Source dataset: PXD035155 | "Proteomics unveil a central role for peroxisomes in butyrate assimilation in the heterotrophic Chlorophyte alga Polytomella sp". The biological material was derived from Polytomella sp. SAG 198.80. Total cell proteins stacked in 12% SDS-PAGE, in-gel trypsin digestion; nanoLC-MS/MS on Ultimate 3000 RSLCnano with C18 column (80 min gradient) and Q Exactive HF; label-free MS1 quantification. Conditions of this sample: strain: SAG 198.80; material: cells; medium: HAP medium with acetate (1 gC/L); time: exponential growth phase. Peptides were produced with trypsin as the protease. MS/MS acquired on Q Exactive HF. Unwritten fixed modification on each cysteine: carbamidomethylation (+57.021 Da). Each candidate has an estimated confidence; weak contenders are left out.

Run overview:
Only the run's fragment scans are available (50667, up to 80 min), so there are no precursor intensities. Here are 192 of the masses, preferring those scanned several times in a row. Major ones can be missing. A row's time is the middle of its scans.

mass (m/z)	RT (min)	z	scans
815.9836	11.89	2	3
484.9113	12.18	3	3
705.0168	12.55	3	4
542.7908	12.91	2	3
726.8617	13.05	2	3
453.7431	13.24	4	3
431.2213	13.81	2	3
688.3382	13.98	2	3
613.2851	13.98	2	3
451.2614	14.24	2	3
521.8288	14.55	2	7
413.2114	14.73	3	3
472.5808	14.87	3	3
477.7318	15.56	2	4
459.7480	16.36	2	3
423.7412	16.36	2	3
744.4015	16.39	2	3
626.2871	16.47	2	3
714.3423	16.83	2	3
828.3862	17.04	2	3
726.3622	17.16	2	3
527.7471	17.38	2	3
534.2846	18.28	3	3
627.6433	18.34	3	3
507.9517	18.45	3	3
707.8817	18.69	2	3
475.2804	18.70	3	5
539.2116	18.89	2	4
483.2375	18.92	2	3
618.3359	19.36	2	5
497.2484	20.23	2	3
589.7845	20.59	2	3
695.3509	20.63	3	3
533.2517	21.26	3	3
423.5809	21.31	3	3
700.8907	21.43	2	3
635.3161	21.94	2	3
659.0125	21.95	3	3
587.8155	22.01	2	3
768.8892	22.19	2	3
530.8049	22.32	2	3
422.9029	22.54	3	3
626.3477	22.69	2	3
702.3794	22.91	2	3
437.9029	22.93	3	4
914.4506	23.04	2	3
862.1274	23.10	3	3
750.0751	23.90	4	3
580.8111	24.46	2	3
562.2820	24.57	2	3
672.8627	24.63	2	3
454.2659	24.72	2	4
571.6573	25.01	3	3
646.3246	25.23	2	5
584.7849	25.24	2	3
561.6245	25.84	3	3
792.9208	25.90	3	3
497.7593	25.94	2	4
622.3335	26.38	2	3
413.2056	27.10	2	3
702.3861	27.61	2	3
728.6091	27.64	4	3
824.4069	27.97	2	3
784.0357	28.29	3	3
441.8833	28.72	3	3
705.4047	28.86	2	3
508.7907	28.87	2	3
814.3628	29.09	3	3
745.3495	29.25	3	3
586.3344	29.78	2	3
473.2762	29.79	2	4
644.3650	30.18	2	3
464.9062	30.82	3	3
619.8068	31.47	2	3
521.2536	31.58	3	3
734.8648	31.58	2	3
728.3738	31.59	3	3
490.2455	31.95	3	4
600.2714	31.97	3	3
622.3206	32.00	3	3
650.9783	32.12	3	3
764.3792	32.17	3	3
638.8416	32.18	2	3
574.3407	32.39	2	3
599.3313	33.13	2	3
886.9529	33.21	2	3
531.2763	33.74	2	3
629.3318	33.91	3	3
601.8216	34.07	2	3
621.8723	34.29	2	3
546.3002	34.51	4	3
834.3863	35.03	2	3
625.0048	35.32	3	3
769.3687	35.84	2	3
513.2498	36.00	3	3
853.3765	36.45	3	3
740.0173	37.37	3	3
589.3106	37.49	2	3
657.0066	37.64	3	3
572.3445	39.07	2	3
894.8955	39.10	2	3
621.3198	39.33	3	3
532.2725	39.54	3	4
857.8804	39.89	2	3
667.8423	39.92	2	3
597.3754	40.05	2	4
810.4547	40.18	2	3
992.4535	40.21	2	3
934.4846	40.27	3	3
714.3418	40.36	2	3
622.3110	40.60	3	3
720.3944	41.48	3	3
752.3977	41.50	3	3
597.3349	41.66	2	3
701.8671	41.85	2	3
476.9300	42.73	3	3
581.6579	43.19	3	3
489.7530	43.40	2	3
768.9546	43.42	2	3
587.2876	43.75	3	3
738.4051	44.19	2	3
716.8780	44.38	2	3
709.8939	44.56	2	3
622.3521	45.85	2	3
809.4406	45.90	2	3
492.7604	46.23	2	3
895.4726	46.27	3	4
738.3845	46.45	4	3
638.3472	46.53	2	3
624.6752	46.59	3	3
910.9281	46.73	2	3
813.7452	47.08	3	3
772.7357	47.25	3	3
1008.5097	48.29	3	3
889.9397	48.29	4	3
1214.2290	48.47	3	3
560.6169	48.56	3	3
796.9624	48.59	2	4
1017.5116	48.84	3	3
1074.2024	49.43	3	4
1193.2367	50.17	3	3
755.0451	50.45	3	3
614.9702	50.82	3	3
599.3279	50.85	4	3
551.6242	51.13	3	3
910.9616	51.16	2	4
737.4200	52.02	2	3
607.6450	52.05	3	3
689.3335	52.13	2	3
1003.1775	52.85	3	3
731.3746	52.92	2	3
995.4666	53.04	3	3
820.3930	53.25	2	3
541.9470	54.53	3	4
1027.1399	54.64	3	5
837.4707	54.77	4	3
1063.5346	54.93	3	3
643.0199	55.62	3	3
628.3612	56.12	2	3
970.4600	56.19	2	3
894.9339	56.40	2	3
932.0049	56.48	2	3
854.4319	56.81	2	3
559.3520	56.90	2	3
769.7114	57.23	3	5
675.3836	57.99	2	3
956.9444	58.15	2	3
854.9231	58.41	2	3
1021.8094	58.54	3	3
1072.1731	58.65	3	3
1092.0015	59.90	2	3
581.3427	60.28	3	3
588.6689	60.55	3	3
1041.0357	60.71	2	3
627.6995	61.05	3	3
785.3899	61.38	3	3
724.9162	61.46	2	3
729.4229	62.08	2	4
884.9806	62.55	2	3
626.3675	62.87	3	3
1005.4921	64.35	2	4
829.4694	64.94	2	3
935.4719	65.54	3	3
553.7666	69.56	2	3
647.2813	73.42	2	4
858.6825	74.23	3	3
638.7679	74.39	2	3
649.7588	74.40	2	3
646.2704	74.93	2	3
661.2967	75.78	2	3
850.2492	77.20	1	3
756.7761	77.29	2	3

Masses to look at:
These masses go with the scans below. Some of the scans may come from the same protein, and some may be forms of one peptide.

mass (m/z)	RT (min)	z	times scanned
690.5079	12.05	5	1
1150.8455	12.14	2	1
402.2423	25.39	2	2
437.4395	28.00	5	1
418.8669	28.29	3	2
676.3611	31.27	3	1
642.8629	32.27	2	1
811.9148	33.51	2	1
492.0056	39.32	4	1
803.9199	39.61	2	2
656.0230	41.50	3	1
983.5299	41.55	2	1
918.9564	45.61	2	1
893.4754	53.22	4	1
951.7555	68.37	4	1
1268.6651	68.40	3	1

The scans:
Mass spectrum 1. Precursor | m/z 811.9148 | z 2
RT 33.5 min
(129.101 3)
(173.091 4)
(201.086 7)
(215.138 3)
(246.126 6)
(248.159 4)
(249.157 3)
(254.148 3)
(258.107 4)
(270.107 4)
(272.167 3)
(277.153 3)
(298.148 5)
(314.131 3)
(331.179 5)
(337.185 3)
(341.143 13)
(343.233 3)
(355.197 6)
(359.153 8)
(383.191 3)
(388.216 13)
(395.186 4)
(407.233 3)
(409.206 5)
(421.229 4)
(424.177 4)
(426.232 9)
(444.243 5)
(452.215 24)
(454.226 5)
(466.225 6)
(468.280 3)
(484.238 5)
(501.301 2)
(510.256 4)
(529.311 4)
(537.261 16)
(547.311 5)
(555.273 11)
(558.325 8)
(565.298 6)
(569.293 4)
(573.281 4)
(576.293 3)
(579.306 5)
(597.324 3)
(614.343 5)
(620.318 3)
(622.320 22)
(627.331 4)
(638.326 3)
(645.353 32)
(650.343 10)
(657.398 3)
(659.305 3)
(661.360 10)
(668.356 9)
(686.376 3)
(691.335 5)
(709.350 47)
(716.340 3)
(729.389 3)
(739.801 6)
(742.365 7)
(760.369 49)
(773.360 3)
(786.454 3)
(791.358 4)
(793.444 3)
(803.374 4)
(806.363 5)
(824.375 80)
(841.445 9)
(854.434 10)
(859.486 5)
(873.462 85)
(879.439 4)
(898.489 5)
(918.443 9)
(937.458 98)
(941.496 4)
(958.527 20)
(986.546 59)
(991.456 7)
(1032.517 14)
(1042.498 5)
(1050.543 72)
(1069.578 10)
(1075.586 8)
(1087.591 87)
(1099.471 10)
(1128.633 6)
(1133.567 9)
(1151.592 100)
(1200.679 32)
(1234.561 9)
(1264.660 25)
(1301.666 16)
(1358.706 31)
Assignment: AEGTLTLIDSGIGM(+15.99)TK (confidence 99%)
Protein: Histidine kinase/HSP90-like ATPase domain-containing protein (PPAR00522_LOCUS4329, A0A7S0YC02, Polytomella parva)
Fragment annotation: y1-H2O (129.101); a2 (173.091); b2 (201.086); int TL (215.138); y2 (248.159); b3 (258.107); b4-H2O (341.143); b4 (359.153); y4-CH4SO (388.216); y4 (452.215); b5-H2O (454.226); y5-CH4SO (501.301); b6-H2O (555.273); y6-CH4SO (558.325); y5 (565.298); b6 (573.281); y11 2+ (576.293); y6 (622.320); y7-CH4SO (645.353); b7-H2O (668.356); y7-H2O (691.335); y7 (709.350); y8-H2O (806.363); y8 (824.375); y9-CH4SO (873.462); y9 (937.458); y10-CH4SO (986.546); y10 (1050.543); y11-CH4SO (1087.591); y11-H2O (1133.567); y11 (1151.592); y12-CH4SO (1200.679); y12 (1264.660)

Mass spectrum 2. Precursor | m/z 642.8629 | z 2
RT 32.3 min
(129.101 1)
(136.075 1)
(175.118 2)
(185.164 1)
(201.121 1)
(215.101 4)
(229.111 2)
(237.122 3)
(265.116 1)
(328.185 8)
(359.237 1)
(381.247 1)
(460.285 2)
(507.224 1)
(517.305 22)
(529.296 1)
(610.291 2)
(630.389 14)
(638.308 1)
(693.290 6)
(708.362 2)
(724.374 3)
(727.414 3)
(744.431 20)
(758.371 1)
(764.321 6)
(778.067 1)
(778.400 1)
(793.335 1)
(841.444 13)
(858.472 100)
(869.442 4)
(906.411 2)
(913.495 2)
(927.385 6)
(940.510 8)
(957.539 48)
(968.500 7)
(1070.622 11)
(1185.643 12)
Assignment: VDLVNNLGTIAR (confidence 99%)
Protein: Histidine kinase/HSP90-like ATPase domain-containing protein (PPAR00522_LOCUS4329, A0A7S0YC02, Polytomella parva)
Fragment annotation: y1 (175.118); b2 (215.101); b3 (328.185); y3 (359.237); y4 (460.285); y5 (517.305); y6 (630.389); b6-NH3 (638.308); y7 (744.431); y8-NH3 (841.444); y8 (858.472); y9-NH3 (940.510); y9 (957.539); y10 (1070.622); y11 (1185.643)

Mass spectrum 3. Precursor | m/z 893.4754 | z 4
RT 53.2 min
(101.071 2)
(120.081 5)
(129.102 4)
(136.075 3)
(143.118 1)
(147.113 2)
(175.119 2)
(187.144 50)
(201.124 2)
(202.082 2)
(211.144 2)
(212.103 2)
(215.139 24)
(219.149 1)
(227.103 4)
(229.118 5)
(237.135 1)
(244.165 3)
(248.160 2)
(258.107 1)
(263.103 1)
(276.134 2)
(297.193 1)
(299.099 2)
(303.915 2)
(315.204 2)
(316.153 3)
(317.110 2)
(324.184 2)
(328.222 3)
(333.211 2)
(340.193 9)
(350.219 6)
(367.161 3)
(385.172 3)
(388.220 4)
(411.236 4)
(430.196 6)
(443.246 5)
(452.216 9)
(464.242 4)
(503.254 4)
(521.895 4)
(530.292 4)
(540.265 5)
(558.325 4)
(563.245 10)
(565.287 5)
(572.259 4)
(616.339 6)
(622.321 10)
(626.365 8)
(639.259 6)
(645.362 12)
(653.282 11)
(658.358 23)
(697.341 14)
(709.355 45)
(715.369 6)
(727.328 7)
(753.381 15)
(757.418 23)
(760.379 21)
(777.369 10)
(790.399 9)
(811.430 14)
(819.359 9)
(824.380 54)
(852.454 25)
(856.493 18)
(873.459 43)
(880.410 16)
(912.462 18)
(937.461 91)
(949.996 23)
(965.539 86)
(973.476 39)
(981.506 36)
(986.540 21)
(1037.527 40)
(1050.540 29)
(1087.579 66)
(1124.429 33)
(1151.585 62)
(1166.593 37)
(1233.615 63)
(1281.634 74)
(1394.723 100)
Assignment: TLLDSNPELYIHVIPNKAEGTLTLIDSGIGM(+15.99)TK as its M+1 isotope (confidence 80%); else TLLDSN(+0.98)PELYIHVIPNKAEGTLTLIDSGIGM(+15.99)TK (confidence 10%)
Either deamidation, or the instrument picked a heavier isotope.
Protein: Histidine kinase/HSP90-like ATPase domain-containing protein (PPAR00522_LOCUS4329, A0A7S0YC02, Polytomella parva)
Fragment annotation (best match): y1-H2O (129.102); imm Y (136.075); y1 (147.113); a2 (187.144); b2 (215.139); y2 (248.160); int AEG (258.107); int DSN-H2O (299.099); int DSN (317.110); b3 (328.222); int IHV (350.219); y4-CH4SO (388.220); int PNKA (411.236); b4 (443.246); y4 (452.216); y6-CH4SO (558.325); y6 (622.321); y7 (709.355); y8-CH4SO (760.379); y8 (824.380); y9-CH4SO (873.459); y9 (937.461); y19 2+ (981.506); y10 (1050.540); y21 2+ (1087.579); y11 (1151.585)

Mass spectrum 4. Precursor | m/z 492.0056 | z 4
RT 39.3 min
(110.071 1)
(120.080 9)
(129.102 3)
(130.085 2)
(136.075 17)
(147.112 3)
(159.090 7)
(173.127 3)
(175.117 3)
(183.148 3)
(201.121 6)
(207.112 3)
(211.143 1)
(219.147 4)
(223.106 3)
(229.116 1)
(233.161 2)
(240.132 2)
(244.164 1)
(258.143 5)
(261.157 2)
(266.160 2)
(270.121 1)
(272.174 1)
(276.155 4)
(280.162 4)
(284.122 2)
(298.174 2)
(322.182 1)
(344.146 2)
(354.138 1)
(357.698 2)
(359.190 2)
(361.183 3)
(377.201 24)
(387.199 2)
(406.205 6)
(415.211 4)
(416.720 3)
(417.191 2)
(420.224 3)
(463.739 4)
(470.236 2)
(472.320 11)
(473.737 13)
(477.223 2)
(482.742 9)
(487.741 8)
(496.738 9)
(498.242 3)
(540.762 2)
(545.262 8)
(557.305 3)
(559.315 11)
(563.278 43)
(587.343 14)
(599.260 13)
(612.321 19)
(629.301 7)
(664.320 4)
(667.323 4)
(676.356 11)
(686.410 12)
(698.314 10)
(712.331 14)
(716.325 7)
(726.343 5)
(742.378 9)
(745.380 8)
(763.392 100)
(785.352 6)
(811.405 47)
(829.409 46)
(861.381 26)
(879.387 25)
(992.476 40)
Assignment: KHSEFISYPISLWTEK (confidence 99%)
Protein: Histidine kinase/HSP90-like ATPase domain-containing protein (PPAR00522_LOCUS4329, A0A7S0YC02, Polytomella parva)
Fragment annotation: imm H (110.071); imm F (120.080); y1-H2O (129.102); y1-NH3 (130.085); imm Y (136.075); y1 (147.112); imm W (159.090); int IS-CO (173.127); int PI-CO (183.148); int IS (201.121); int PI (211.143); int FI-CO (233.161); y2-H2O (258.143); int FI (261.157); b2 (266.160); y2 (276.155); int PIS-H2O (280.162); int PIS (298.174); int HSE (354.138); y3-H2O (359.190); y3 (377.201); int SLW (387.199); b7-H2O 2+ (406.205); b7 2+ (415.211); b8-H2O 2+ (487.741); b8 2+ (496.738); b9 2+ (545.262); y4 (563.278); y10 2+ (612.321); b5 (629.301); y5 (676.356); b6 (742.378); y6-H2O (745.380); y6 (763.392); b7-H2O (811.405); b7 (829.409); b8 (992.476)

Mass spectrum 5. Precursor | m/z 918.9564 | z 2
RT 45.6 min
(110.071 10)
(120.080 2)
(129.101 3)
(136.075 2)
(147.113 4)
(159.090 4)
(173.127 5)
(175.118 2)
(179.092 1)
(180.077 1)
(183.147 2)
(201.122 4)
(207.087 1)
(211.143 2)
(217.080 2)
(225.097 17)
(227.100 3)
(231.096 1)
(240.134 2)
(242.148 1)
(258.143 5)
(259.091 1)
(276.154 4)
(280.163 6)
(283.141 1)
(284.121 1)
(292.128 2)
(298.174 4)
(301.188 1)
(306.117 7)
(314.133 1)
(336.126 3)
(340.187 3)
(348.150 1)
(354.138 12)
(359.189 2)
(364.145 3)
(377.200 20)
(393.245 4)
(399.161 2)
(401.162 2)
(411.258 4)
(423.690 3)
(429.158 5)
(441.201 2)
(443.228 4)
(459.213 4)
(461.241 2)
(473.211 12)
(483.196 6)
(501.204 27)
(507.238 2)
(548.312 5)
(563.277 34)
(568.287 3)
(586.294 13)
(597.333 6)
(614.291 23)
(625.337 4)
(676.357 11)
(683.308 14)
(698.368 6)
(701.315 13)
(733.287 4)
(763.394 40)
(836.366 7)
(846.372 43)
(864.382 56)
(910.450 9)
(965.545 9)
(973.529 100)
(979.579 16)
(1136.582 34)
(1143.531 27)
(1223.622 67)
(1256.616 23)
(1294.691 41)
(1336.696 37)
Compared with scan 4, this peptide measures about 128.10 Da lighter. Recurring here: scan 4's y1, y2, y3, y4, y5 and y6. Shifted by that mass: that scan's b5 to 501.204 (b4 here), b6 to 614.291 (b5 here), b7 to 701.315 (b6 here), b8 to 864.382 (b7 here).
Assignment: HSEFISYPISLWTEK (confidence 99%)
Protein: Histidine kinase/HSP90-like ATPase domain-containing protein (PPAR00522_LOCUS4329, A0A7S0YC02, Polytomella parva)
Fragment annotation: imm H (110.071); imm F (120.080); y1-H2O (129.101); imm Y (136.075); y1 (147.113); imm W (159.090); int IS-CO (173.127); int PI-CO (183.147); int IS (201.122); b2-H2O (207.087); int PI (211.143); int SE (217.080); b2 (225.097); int TE (231.096); y2-H2O (258.143); y2 (276.154); int PIS-H2O (280.163); int PIS (298.174); b3-H2O (336.126); int SYP (348.150); b3 (354.138); y3-H2O (359.189); int SEF (364.145); y3 (377.200); int PISL (411.258); b7-H2O 2+ (423.690); a4 (473.211); b4-H2O (483.196); b4 (501.204); y4 (563.277); a5 (586.294); int PISLW (597.333); b5 (614.291); y5 (676.357); b6-H2O (683.308); b6 (701.315); y6 (763.394); b7-H2O (846.372); b7 (864.382); prec-NH3 2+ (910.450); y8 (973.529); y9 (1136.582); b10-H2O (1143.531); y10 (1223.622); b11-H2O (1256.616); y11 (1336.696)

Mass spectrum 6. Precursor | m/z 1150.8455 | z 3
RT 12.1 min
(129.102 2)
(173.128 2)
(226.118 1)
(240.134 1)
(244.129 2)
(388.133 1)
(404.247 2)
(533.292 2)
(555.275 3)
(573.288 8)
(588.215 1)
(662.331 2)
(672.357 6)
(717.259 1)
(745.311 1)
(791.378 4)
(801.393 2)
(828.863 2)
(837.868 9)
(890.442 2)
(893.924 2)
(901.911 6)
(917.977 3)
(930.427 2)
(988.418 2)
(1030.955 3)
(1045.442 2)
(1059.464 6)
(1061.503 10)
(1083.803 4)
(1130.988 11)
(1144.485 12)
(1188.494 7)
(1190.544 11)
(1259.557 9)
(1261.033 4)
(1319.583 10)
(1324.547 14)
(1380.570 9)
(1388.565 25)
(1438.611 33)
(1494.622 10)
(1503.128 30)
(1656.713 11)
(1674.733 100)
Assignment: TVDKEVEEEEAEEEKPEEEEGNVEEEKEK as its M+2 isotope (confidence 99%)
Protein: Histidine kinase/HSP90-like ATPase domain-containing protein (PPAR00522_LOCUS4329, A0A7S0YC02, Polytomella parva)
Fragment annotation: y1-H2O (129.102); a2 (173.128); int DK (244.129); int EEE (388.133); y3 (404.247); y4 (533.292); b5-H2O (555.275); b5 (573.288); y5 (662.331); b6 (672.357); y6 (791.378); b7 (801.393); y14-H2O 2+ (828.863); y14 2+ (837.868); y7 (890.442); y15 2+ (901.911); b8 (930.427); y17 2+ (1030.955); b9 (1059.464); y9 (1061.503); y19 2+ (1130.988); prec-NH3 3+ (1144.485); y10 (1190.544); b11 (1259.557); y11 (1319.583); y22 2+ (1324.547); y23-NH3 2+ (1380.570); y24 2+ (1438.611); y25-NH3 2+ (1494.622); y25 2+ (1503.128); y14-H2O (1656.713); y14 (1674.733)

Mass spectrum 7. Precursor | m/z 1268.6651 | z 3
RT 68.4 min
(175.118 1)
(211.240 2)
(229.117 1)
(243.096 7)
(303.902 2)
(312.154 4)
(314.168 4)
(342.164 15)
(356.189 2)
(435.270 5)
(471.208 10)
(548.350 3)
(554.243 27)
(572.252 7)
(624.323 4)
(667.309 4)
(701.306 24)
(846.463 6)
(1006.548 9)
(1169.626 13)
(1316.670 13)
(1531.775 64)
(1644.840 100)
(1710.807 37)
Assignment: (+42.01)-AEVETFAFQAEINQLLSLIINTFYSNKEIFLR (confidence 90%)
Protein: Histidine kinase/HSP90-like ATPase domain-containing protein (PPAR00522_LOCUS4329, A0A7S0YC02, Polytomella parva)
Fragment annotation: y1 (175.118); int EV (229.117); b2 (243.096); a3 (314.168); b3 (342.164); int INQ (356.189); y3 (435.270); b4 (471.208); y4 (548.350); b5-H2O (554.243); b5 (572.252); b6-H2O (701.306); y9 (1169.626); y12 (1531.775)

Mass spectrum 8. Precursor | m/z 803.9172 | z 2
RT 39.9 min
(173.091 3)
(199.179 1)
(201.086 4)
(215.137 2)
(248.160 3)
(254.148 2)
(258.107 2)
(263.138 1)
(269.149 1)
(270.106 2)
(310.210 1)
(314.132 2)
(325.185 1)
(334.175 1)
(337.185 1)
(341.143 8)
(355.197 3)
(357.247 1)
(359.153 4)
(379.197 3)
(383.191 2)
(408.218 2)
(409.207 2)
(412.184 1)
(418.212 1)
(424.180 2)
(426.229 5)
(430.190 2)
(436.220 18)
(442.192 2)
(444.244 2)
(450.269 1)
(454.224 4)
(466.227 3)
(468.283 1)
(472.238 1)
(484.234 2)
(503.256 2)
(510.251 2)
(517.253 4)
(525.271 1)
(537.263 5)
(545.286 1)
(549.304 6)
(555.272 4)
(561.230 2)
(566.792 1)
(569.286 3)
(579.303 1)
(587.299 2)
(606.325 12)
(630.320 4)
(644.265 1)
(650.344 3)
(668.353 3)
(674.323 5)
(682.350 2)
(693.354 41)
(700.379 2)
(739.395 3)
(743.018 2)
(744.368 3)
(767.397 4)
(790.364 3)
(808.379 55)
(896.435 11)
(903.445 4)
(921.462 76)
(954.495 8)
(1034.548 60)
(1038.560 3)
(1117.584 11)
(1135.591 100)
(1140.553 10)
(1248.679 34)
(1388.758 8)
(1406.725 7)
Relative to scan 1, the neutral mass is about 16.00 Da lighter. Shared peaks include scan 1's b2, b3, b4 and y2. Shifted by that mass: scan 1's y4 to 436.220, y5 to 549.304, y6 to 606.325, y7 to 693.354, y8 to 808.379.
Assignment: AEGTLTLIDSGIGMTK (confidence 99%)
Protein: Histidine kinase/HSP90-like ATPase domain-containing protein (PPAR00522_LOCUS4329, A0A7S0YC02, Polytomella parva)
Fragment annotation: a2 (173.091); b2 (201.086); int TL (215.137); y2 (248.160); b3 (258.107); b4-H2O (341.143); b4 (359.153); y3 (379.197); y4-H2O (418.212); y4 (436.220); a5 (444.244); b5-H2O (454.224); b5 (472.238); y5 (549.304); b6-H2O (555.272); y6 (606.325); b7-H2O (668.353); y7 (693.354); y8-H2O (790.364); y8 (808.379); y9-H2O (903.445); y9 (921.462); y10 (1034.548); y11-H2O (1117.584); y11 (1135.591); y12 (1248.679)

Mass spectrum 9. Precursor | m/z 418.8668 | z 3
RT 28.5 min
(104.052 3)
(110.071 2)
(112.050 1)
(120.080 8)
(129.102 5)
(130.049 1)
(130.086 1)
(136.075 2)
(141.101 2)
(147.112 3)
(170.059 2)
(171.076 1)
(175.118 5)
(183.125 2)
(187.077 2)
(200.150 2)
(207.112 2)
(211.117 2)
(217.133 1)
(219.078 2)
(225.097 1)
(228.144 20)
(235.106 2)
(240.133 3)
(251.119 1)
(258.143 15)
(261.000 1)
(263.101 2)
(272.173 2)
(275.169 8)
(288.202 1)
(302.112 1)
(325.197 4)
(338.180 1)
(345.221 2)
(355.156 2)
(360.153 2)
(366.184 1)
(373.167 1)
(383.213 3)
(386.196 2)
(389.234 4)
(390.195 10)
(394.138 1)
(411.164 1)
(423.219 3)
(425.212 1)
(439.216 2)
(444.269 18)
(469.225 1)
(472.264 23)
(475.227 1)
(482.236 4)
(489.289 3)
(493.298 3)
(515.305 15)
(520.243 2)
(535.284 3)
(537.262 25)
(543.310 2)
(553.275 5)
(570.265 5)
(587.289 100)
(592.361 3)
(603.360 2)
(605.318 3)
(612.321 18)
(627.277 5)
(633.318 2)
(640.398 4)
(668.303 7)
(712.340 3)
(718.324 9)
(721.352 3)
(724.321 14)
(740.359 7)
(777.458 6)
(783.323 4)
Assignment: RAPFDMFDQK (confidence 99%)
Protein: Histidine kinase/HSP90-like ATPase domain-containing protein (PPAR00522_LOCUS4329, A0A7S0YC02, Polytomella parva)
Fragment annotation: imm M (104.052); imm F (120.080); y1-H2O (129.102); y1-NH3 (130.086); y1 (147.112); a2 (200.150); b2-NH3 (211.117); b2 (228.144); int FD-CO (235.106); y2-NH3 (258.143); int FD (263.101); y2 (275.169); b3 (325.197); int PFD (360.153); y3-NH3 (373.167); y3 (390.195); int FDM (394.138); a4 (444.269); b4 (472.264); y4 (537.262); b5-NH3 (570.265); b5 (587.289); y5 (668.303); b6 (718.324); y6 (783.323)

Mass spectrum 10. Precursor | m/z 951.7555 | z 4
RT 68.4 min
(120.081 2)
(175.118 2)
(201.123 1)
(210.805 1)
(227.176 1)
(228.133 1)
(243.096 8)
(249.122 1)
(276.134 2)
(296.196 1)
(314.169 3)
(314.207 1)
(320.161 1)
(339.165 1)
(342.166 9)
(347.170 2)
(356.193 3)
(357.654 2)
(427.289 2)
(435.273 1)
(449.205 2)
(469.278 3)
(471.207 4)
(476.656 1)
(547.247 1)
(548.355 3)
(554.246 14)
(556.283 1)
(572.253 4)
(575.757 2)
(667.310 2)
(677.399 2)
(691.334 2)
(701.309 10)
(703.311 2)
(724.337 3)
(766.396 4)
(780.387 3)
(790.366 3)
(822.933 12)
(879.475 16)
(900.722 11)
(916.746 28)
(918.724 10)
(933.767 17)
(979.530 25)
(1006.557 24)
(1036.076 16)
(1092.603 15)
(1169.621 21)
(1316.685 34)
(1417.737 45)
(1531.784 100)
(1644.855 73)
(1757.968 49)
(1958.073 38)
Same neutral mass as scan 7, in a different charge state and at about the same time. The peaks in common include scan 7's b3, b4, b5, y1, y3, y4, y9 and y12.
Assignment: (+42.01)-AEVETFAFQAEINQLLSLIINTFYSNKEIFLR (confidence 99%)
Protein: Histidine kinase/HSP90-like ATPase domain-containing protein (PPAR00522_LOCUS4329, A0A7S0YC02, Polytomella parva)
Fragment annotation: imm F (120.081); y1 (175.118); int LS (201.123); int LL (227.176); int IN (228.133); b2 (243.096); int TF (249.122); int FQ (276.134); int LLS-H2O (296.196); a3 (314.169); int LLS (314.207); int TFA (320.161); b3 (342.166); int AFQ (347.170); int INQ (356.193); int LLSL (427.289); y3 (435.273); int INQL (469.278); b4 (471.207); y4 (548.355); b5-H2O (554.246); b5 (572.253); y5 (677.399); b6-H2O (701.309); y12 2+ (766.396); b7 (790.366); y13 2+ (822.933); y14 2+ (879.475); y16 2+ (979.530); y8 (1006.557); y17 2+ (1036.076); y9 (1169.621); y10 (1316.685); y11 (1417.737); y12 (1531.784); y13 (1644.855); y14 (1757.968); y16 (1958.073)

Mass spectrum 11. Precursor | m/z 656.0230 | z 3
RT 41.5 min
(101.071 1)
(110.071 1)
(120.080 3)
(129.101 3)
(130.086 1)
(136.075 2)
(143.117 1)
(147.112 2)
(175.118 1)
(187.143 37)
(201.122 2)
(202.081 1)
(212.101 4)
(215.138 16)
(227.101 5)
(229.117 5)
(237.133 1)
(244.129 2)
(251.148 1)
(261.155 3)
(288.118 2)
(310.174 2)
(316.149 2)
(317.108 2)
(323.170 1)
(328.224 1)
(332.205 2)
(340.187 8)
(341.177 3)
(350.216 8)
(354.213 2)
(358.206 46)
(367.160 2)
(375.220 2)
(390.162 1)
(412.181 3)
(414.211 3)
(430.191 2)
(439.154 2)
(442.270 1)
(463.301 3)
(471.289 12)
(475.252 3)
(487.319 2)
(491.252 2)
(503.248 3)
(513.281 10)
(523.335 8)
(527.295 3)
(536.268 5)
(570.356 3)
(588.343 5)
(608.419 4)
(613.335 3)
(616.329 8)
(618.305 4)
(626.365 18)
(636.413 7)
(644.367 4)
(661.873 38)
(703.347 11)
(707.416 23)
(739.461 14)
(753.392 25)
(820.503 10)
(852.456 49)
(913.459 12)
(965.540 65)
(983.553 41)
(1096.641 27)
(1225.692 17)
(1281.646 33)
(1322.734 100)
Assignment: TLLDSNPELYIHVIPNK (confidence 99%)
Protein: Histidine kinase/HSP90-like ATPase domain-containing protein (PPAR00522_LOCUS4329, A0A7S0YC02, Polytomella parva)
Fragment annotation: imm H (110.071); y1-H2O (129.101); y1-NH3 (130.086); imm Y (136.075); y1 (147.112); a2 (187.143); int LD-CO (201.122); int SN (202.081); int NP (212.101); b2 (215.138); int PE (227.101); int LD (229.117); int HV (237.133); y2-NH3 (244.129); int IH (251.148); y2 (261.155); int LDS (316.149); int DSN (317.108); b3 (328.224); int PEL (340.187); y3-NH3 (341.177); int IHV (350.216); y6 2+ (354.213); y3 (358.206); int YIH (414.211); int LDSN (430.191); int IHVI (463.301); y4 (471.289); int PELY (503.248); int YIHV (513.281); int LYIH (527.295); y5 (570.356); int PELYI (616.329); y11 2+ (661.873); y6 (707.416); y13-H2O 2+ (753.392); y7 (820.503); y8 (983.553); y9 (1096.641); y10 (1225.692); y11 (1322.734)

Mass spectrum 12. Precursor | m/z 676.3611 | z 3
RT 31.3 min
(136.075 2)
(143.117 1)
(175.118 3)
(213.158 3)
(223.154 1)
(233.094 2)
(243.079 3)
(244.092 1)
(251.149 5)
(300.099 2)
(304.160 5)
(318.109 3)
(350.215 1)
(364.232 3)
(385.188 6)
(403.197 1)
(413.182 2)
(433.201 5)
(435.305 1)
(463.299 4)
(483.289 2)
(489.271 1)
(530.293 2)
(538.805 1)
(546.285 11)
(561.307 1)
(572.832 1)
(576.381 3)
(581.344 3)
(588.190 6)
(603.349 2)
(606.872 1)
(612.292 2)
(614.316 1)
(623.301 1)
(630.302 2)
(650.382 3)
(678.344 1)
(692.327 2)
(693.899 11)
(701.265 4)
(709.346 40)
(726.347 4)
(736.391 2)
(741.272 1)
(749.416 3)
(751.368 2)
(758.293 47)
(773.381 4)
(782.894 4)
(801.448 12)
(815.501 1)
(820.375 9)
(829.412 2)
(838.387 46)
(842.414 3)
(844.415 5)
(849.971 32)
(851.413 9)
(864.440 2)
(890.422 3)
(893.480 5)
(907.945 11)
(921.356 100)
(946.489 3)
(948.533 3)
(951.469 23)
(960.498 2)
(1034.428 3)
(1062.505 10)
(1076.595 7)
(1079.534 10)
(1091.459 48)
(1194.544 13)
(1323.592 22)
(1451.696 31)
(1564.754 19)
Assignment: IVLHLKEDQLEYLEER (confidence 99%)
Protein: Histidine kinase/HSP90-like ATPase domain-containing protein (PPAR00522_LOCUS4329, A0A7S0YC02, Polytomella parva)
Fragment annotation: imm Y (136.075); y1 (175.118); b2 (213.158); int LH-CO (223.154); int DQ (244.092); int LH (251.149); y2 (304.160); int VLH (350.215); int LHL (364.232); y3 (433.201); a4 (435.305); b4 (463.299); b9-NH3 2+ (530.293); b9 2+ (538.805); y4 (546.285); b5 (576.381); y5-NH3 (692.327); y5 (709.346); y11 2+ (726.347); y12 2+ (782.894); b7-H2O (815.501); y6-H2O (820.375); y6 (838.387); y13-H2O 2+ (842.414); y13 2+ (851.413); b8 (948.533); y7 (951.469); y8-NH3 (1062.505); b9 (1076.595); y8 (1079.534); y9 (1194.544); y10 (1323.592); y11 (1451.696); y12 (1564.754)

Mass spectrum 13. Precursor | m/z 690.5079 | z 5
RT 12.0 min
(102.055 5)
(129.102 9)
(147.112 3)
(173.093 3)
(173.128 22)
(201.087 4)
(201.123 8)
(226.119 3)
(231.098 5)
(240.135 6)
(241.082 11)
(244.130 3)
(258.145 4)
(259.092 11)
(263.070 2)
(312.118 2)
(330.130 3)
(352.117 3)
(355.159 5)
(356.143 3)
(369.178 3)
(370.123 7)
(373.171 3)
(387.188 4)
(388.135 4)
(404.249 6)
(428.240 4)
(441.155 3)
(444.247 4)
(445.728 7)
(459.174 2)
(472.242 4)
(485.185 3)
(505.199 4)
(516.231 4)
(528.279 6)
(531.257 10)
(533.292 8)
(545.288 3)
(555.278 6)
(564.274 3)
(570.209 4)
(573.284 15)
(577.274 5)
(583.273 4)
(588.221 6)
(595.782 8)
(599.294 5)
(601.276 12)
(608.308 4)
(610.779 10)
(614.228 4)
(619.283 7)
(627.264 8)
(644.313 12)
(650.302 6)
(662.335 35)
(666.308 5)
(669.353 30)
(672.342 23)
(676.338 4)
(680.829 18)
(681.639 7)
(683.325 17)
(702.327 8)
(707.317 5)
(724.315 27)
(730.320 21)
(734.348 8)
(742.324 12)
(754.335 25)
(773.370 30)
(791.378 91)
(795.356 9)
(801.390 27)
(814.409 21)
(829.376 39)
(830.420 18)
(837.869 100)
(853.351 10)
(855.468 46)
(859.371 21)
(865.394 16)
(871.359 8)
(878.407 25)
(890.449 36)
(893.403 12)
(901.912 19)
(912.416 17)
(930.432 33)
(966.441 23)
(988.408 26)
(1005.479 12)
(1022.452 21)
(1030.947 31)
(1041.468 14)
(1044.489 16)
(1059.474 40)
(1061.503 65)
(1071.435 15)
Assignment: TVDKEVEEEEAEEEKPEEEEGNVEEEKEK (confidence 99%)
Protein: Histidine kinase/HSP90-like ATPase domain-containing protein (PPAR00522_LOCUS4329, A0A7S0YC02, Polytomella parva)
Fragment annotation: imm E (102.055); y1-H2O (129.102); y1 (147.112); int EA-CO (173.093); a2 (173.128); int EA (201.087); b2 (201.123); int EE-CO (231.098); int EE-H2O (241.082); int DK (244.130); y2-H2O (258.145); int EE (259.092); int EEA-H2O (312.118); int EEA (330.130); int DKE-H2O (355.159); int PEE (356.143); int EEE-H2O (370.123); int DKE (373.171); y6-H2O 2+ (387.188); int EEE (388.135); y3 (404.249); b4 (444.247); y7 2+ (445.728); int EEEA (459.174); int VDKE (472.242); int PEEE (485.185); int EEEK (516.231); y9 2+ (531.257); y4 (533.292); a5 (545.288); b5-H2O (555.278); b5 (573.284); y10 2+ (595.782); int PEEEE (614.228); y5-H2O (644.313); y5 (662.335); y19 3+ (754.335); y6-H2O (773.370); y6 (791.378); b7 (801.390); y14 2+ (837.869); y7 (890.449); y15-NH3 2+ (893.403); y15 2+ (901.912); b8-H2O (912.416); b8 (930.432); y16 2+ (966.441); y17-NH3 2+ (1022.452); y17 2+ (1030.947); b9-H2O (1041.468); y9-NH3 (1044.489); b9 (1059.474); y9 (1061.503)

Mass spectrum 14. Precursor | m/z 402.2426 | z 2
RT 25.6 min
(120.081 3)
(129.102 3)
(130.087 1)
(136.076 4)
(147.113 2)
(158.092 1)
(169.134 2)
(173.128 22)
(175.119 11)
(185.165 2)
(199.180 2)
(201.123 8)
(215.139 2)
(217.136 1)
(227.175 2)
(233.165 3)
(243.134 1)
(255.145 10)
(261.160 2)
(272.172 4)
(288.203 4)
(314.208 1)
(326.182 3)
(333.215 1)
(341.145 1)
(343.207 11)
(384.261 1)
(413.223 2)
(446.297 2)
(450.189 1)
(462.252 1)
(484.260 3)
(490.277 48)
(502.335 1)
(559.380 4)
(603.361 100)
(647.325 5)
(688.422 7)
Assignment: SILFAPR (confidence 85%); else something unlisted (confidence 15%)
Protein: Histidine kinase/HSP90-like ATPase domain-containing protein (PPAR00522_LOCUS4329, A0A7S0YC02, Polytomella parva)
Fragment annotation: imm F (120.081); y1-NH3 (158.092); a2 (173.128); y1 (175.119); int IL-CO (199.180); b2 (201.123); int IL (227.175); int LF-CO (233.165); y2-NH3 (255.145); int LF (261.160); y2 (272.172); b3 (314.208); y3-NH3 (326.182); y3 (343.207); y4 (490.277); y5 (603.361)

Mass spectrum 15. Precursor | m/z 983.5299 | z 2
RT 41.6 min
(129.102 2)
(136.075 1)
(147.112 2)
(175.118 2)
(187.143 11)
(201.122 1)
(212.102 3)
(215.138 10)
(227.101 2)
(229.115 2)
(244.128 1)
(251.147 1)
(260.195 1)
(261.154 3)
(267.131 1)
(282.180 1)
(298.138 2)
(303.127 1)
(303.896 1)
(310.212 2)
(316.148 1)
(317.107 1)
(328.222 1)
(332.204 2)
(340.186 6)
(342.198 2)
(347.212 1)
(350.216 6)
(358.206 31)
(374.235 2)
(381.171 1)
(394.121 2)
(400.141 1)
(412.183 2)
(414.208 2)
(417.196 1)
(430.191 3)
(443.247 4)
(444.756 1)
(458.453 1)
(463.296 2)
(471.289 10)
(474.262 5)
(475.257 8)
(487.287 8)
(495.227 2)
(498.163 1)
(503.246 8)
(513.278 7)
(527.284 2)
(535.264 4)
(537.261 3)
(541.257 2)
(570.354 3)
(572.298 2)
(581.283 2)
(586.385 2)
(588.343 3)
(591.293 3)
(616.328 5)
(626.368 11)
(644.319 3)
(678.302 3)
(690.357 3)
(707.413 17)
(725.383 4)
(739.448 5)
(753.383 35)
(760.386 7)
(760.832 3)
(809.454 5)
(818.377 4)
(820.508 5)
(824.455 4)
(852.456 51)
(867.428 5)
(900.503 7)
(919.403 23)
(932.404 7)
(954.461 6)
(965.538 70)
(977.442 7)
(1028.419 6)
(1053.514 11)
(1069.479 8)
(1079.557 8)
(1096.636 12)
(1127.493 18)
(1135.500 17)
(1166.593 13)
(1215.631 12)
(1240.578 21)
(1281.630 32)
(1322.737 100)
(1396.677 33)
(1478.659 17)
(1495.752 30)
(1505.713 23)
The same neutral mass as scan 11, in a different charge state and at about the same time. Recurring here: scan 11's y2, y3, y4, y5, y6, y7, y9 and y11.
Assignment: TLLDSNPELYIHVIPNK (confidence 99%)
Protein: Histidine kinase/HSP90-like ATPase domain-containing protein (PPAR00522_LOCUS4329, A0A7S0YC02, Polytomella parva)
Fragment annotation: y1-H2O (129.102); imm Y (136.075); y1 (147.112); a2 (187.143); b2 (215.138); y2-NH3 (244.128); y2 (261.154); int LDS-H2O (298.138); b3-H2O (310.212); int LDS (316.148); int DSN (317.107); b3 (328.222); int PEL (340.186); int LLD (342.198); int IHV (350.216); y3 (358.206); int YIH (414.208); int LDSN (430.191); b4 (443.247); int IHVI (463.296); y4 (471.289); int PELY (503.246); int YIHV (513.278); y5 (570.354); a6 (616.328); b6 (644.319); y6 (707.413); int PELYIH (753.383); y7 (820.508); y9 (1096.636); y11 (1322.737); b13 (1495.752)

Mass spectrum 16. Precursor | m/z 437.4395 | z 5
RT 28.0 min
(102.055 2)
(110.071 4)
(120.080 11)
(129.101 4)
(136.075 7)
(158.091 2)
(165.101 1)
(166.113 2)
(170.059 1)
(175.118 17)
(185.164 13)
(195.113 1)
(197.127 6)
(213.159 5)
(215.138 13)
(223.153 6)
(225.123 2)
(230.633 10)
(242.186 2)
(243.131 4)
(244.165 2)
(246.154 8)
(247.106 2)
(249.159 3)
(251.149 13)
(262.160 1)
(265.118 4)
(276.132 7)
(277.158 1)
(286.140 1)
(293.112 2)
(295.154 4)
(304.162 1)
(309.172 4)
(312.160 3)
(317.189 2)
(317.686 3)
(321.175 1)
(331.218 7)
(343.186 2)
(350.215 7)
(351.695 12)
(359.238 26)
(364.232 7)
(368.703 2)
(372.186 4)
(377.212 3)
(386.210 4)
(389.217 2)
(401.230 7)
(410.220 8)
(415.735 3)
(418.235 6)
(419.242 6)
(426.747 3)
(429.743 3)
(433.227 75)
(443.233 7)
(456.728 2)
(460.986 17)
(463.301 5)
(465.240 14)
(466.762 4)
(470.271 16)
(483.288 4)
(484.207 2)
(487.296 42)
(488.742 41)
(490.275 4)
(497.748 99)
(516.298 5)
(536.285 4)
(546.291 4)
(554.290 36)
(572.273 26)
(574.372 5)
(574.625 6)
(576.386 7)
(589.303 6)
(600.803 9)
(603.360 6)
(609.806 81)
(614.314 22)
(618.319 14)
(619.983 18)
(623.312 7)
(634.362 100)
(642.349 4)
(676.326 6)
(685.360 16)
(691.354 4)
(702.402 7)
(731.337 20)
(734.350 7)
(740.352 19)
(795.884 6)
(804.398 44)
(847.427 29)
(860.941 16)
Against scan 12, the neutral mass is about 156.10 Da heavier. Recurring here: that scan's b2, b4, b5 and y1. Moved by the same mass, divided by the ion's charge: scan 12's y3 to 589.303 (y4 here), y11 2+ to 804.398 (y12 2+ here), y12 2+ to 860.941 (y13 2+ here).
Assignment: IVLHLKEDQLEYLEERR (confidence 99%)
Protein: Histidine kinase/HSP90-like ATPase domain-containing protein (PPAR00522_LOCUS4329, A0A7S0YC02, Polytomella parva)
Fragment annotation: imm E (102.055); imm H (110.071); imm Y (136.075); y1-NH3 (158.091); y2 2+ (166.113); y1 (175.118); a2 (185.164); b2 (213.159); int LE-CO (215.138); int LH-CO (223.153); int LE-H2O (225.123); y3 2+ (230.633); int LK (242.186); int LE (243.131); int LH (251.149); int EY-CO (265.118); int EY (293.112); y4 2+ (295.154); y2 (331.218); y5-NH3 2+ (343.186); int VLH (350.215); y5 2+ (351.695); int LHL (364.232); y6 2+ (433.227); y3-NH3 (443.233); b4 (463.301); y7-H2O 2+ (488.742); y7 2+ (497.748); y8 2+ (554.290); y4-NH3 (572.273); b5 (576.386); y4 (589.303); y9-NH3 2+ (609.806); y9 2+ (618.319); y14 3+ (619.983); y5-NH3 (685.360); y11 2+ (740.352); y12-NH3 2+ (795.884); y12 2+ (804.398); y13 2+ (860.941)

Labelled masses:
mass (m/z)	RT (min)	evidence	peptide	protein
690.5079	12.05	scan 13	TVDKEVEEEEAEEEKPEEEEGNVEEEKEK	Histidine kinase/HSP90-like ATPase domain-containing protein (A0A7S0YC02)
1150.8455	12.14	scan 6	TVDKEVEEEEAEEEKPEEEEGNVEEEKEK as its M+2 isotope	Histidine kinase/HSP90-like ATPase domain-containing protein (A0A7S0YC02)
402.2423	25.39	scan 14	SILFAPR	Histidine kinase/HSP90-like ATPase domain-containing protein (A0A7S0YC02)
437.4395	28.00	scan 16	IVLHLKEDQLEYLEERR	Histidine kinase/HSP90-like ATPase domain-containing protein (A0A7S0YC02)
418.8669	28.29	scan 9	RAPFDMFDQK	Histidine kinase/HSP90-like ATPase domain-containing protein (A0A7S0YC02)
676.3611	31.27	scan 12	IVLHLKEDQLEYLEER	Histidine kinase/HSP90-like ATPase domain-containing protein (A0A7S0YC02)
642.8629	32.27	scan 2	VDLVNNLGTIAR	Histidine kinase/HSP90-like ATPase domain-containing protein (A0A7S0YC02)
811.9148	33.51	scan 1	AEGTLTLIDSGIGM(+15.99)TK	Histidine kinase/HSP90-like ATPase domain-containing protein (A0A7S0YC02)
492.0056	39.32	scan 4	KHSEFISYPISLWTEK	Histidine kinase/HSP90-like ATPase domain-containing protein (A0A7S0YC02)
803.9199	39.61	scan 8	AEGTLTLIDSGIGMTK	Histidine kinase/HSP90-like ATPase domain-containing protein (A0A7S0YC02)
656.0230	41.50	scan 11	TLLDSNPELYIHVIPNK	Histidine kinase/HSP90-like ATPase domain-containing protein (A0A7S0YC02)
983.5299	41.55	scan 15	TLLDSNPELYIHVIPNK	Histidine kinase/HSP90-like ATPase domain-containing protein (A0A7S0YC02)
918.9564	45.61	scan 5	HSEFISYPISLWTEK	Histidine kinase/HSP90-like ATPase domain-containing protein (A0A7S0YC02)
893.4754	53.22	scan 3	TLLDSNPELYIHVIPNKAEGTLTLIDSGIGM(+15.99)TK as its M+1 isotope (uncertain)	Histidine kinase/HSP90-like ATPase domain-containing protein (A0A7S0YC02)
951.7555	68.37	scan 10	(+42.01)-AEVETFAFQAEINQLLSLIINTFYSNKEIFLR	Histidine kinase/HSP90-like ATPase domain-containing protein (A0A7S0YC02)
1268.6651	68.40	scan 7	(+42.01)-AEVETFAFQAEINQLLSLIINTFYSNKEIFLR	Histidine kinase/HSP90-like ATPase domain-containing protein (A0A7S0YC02)

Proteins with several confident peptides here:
- Scans 1, 2, 3, 4, 5, 6, 7, 8, 9, 10, 11, 12, 13, 14, 15 and 16: 12 peptides of Histidine kinase/HSP90-like ATPase domain-containing protein (PPAR00522_LOCUS4329, A0A7S0YC02, Polytomella parva). These scans cover residues 2-33, 55-99, 174-190, 197-241 and 308-324 of its 699 residues.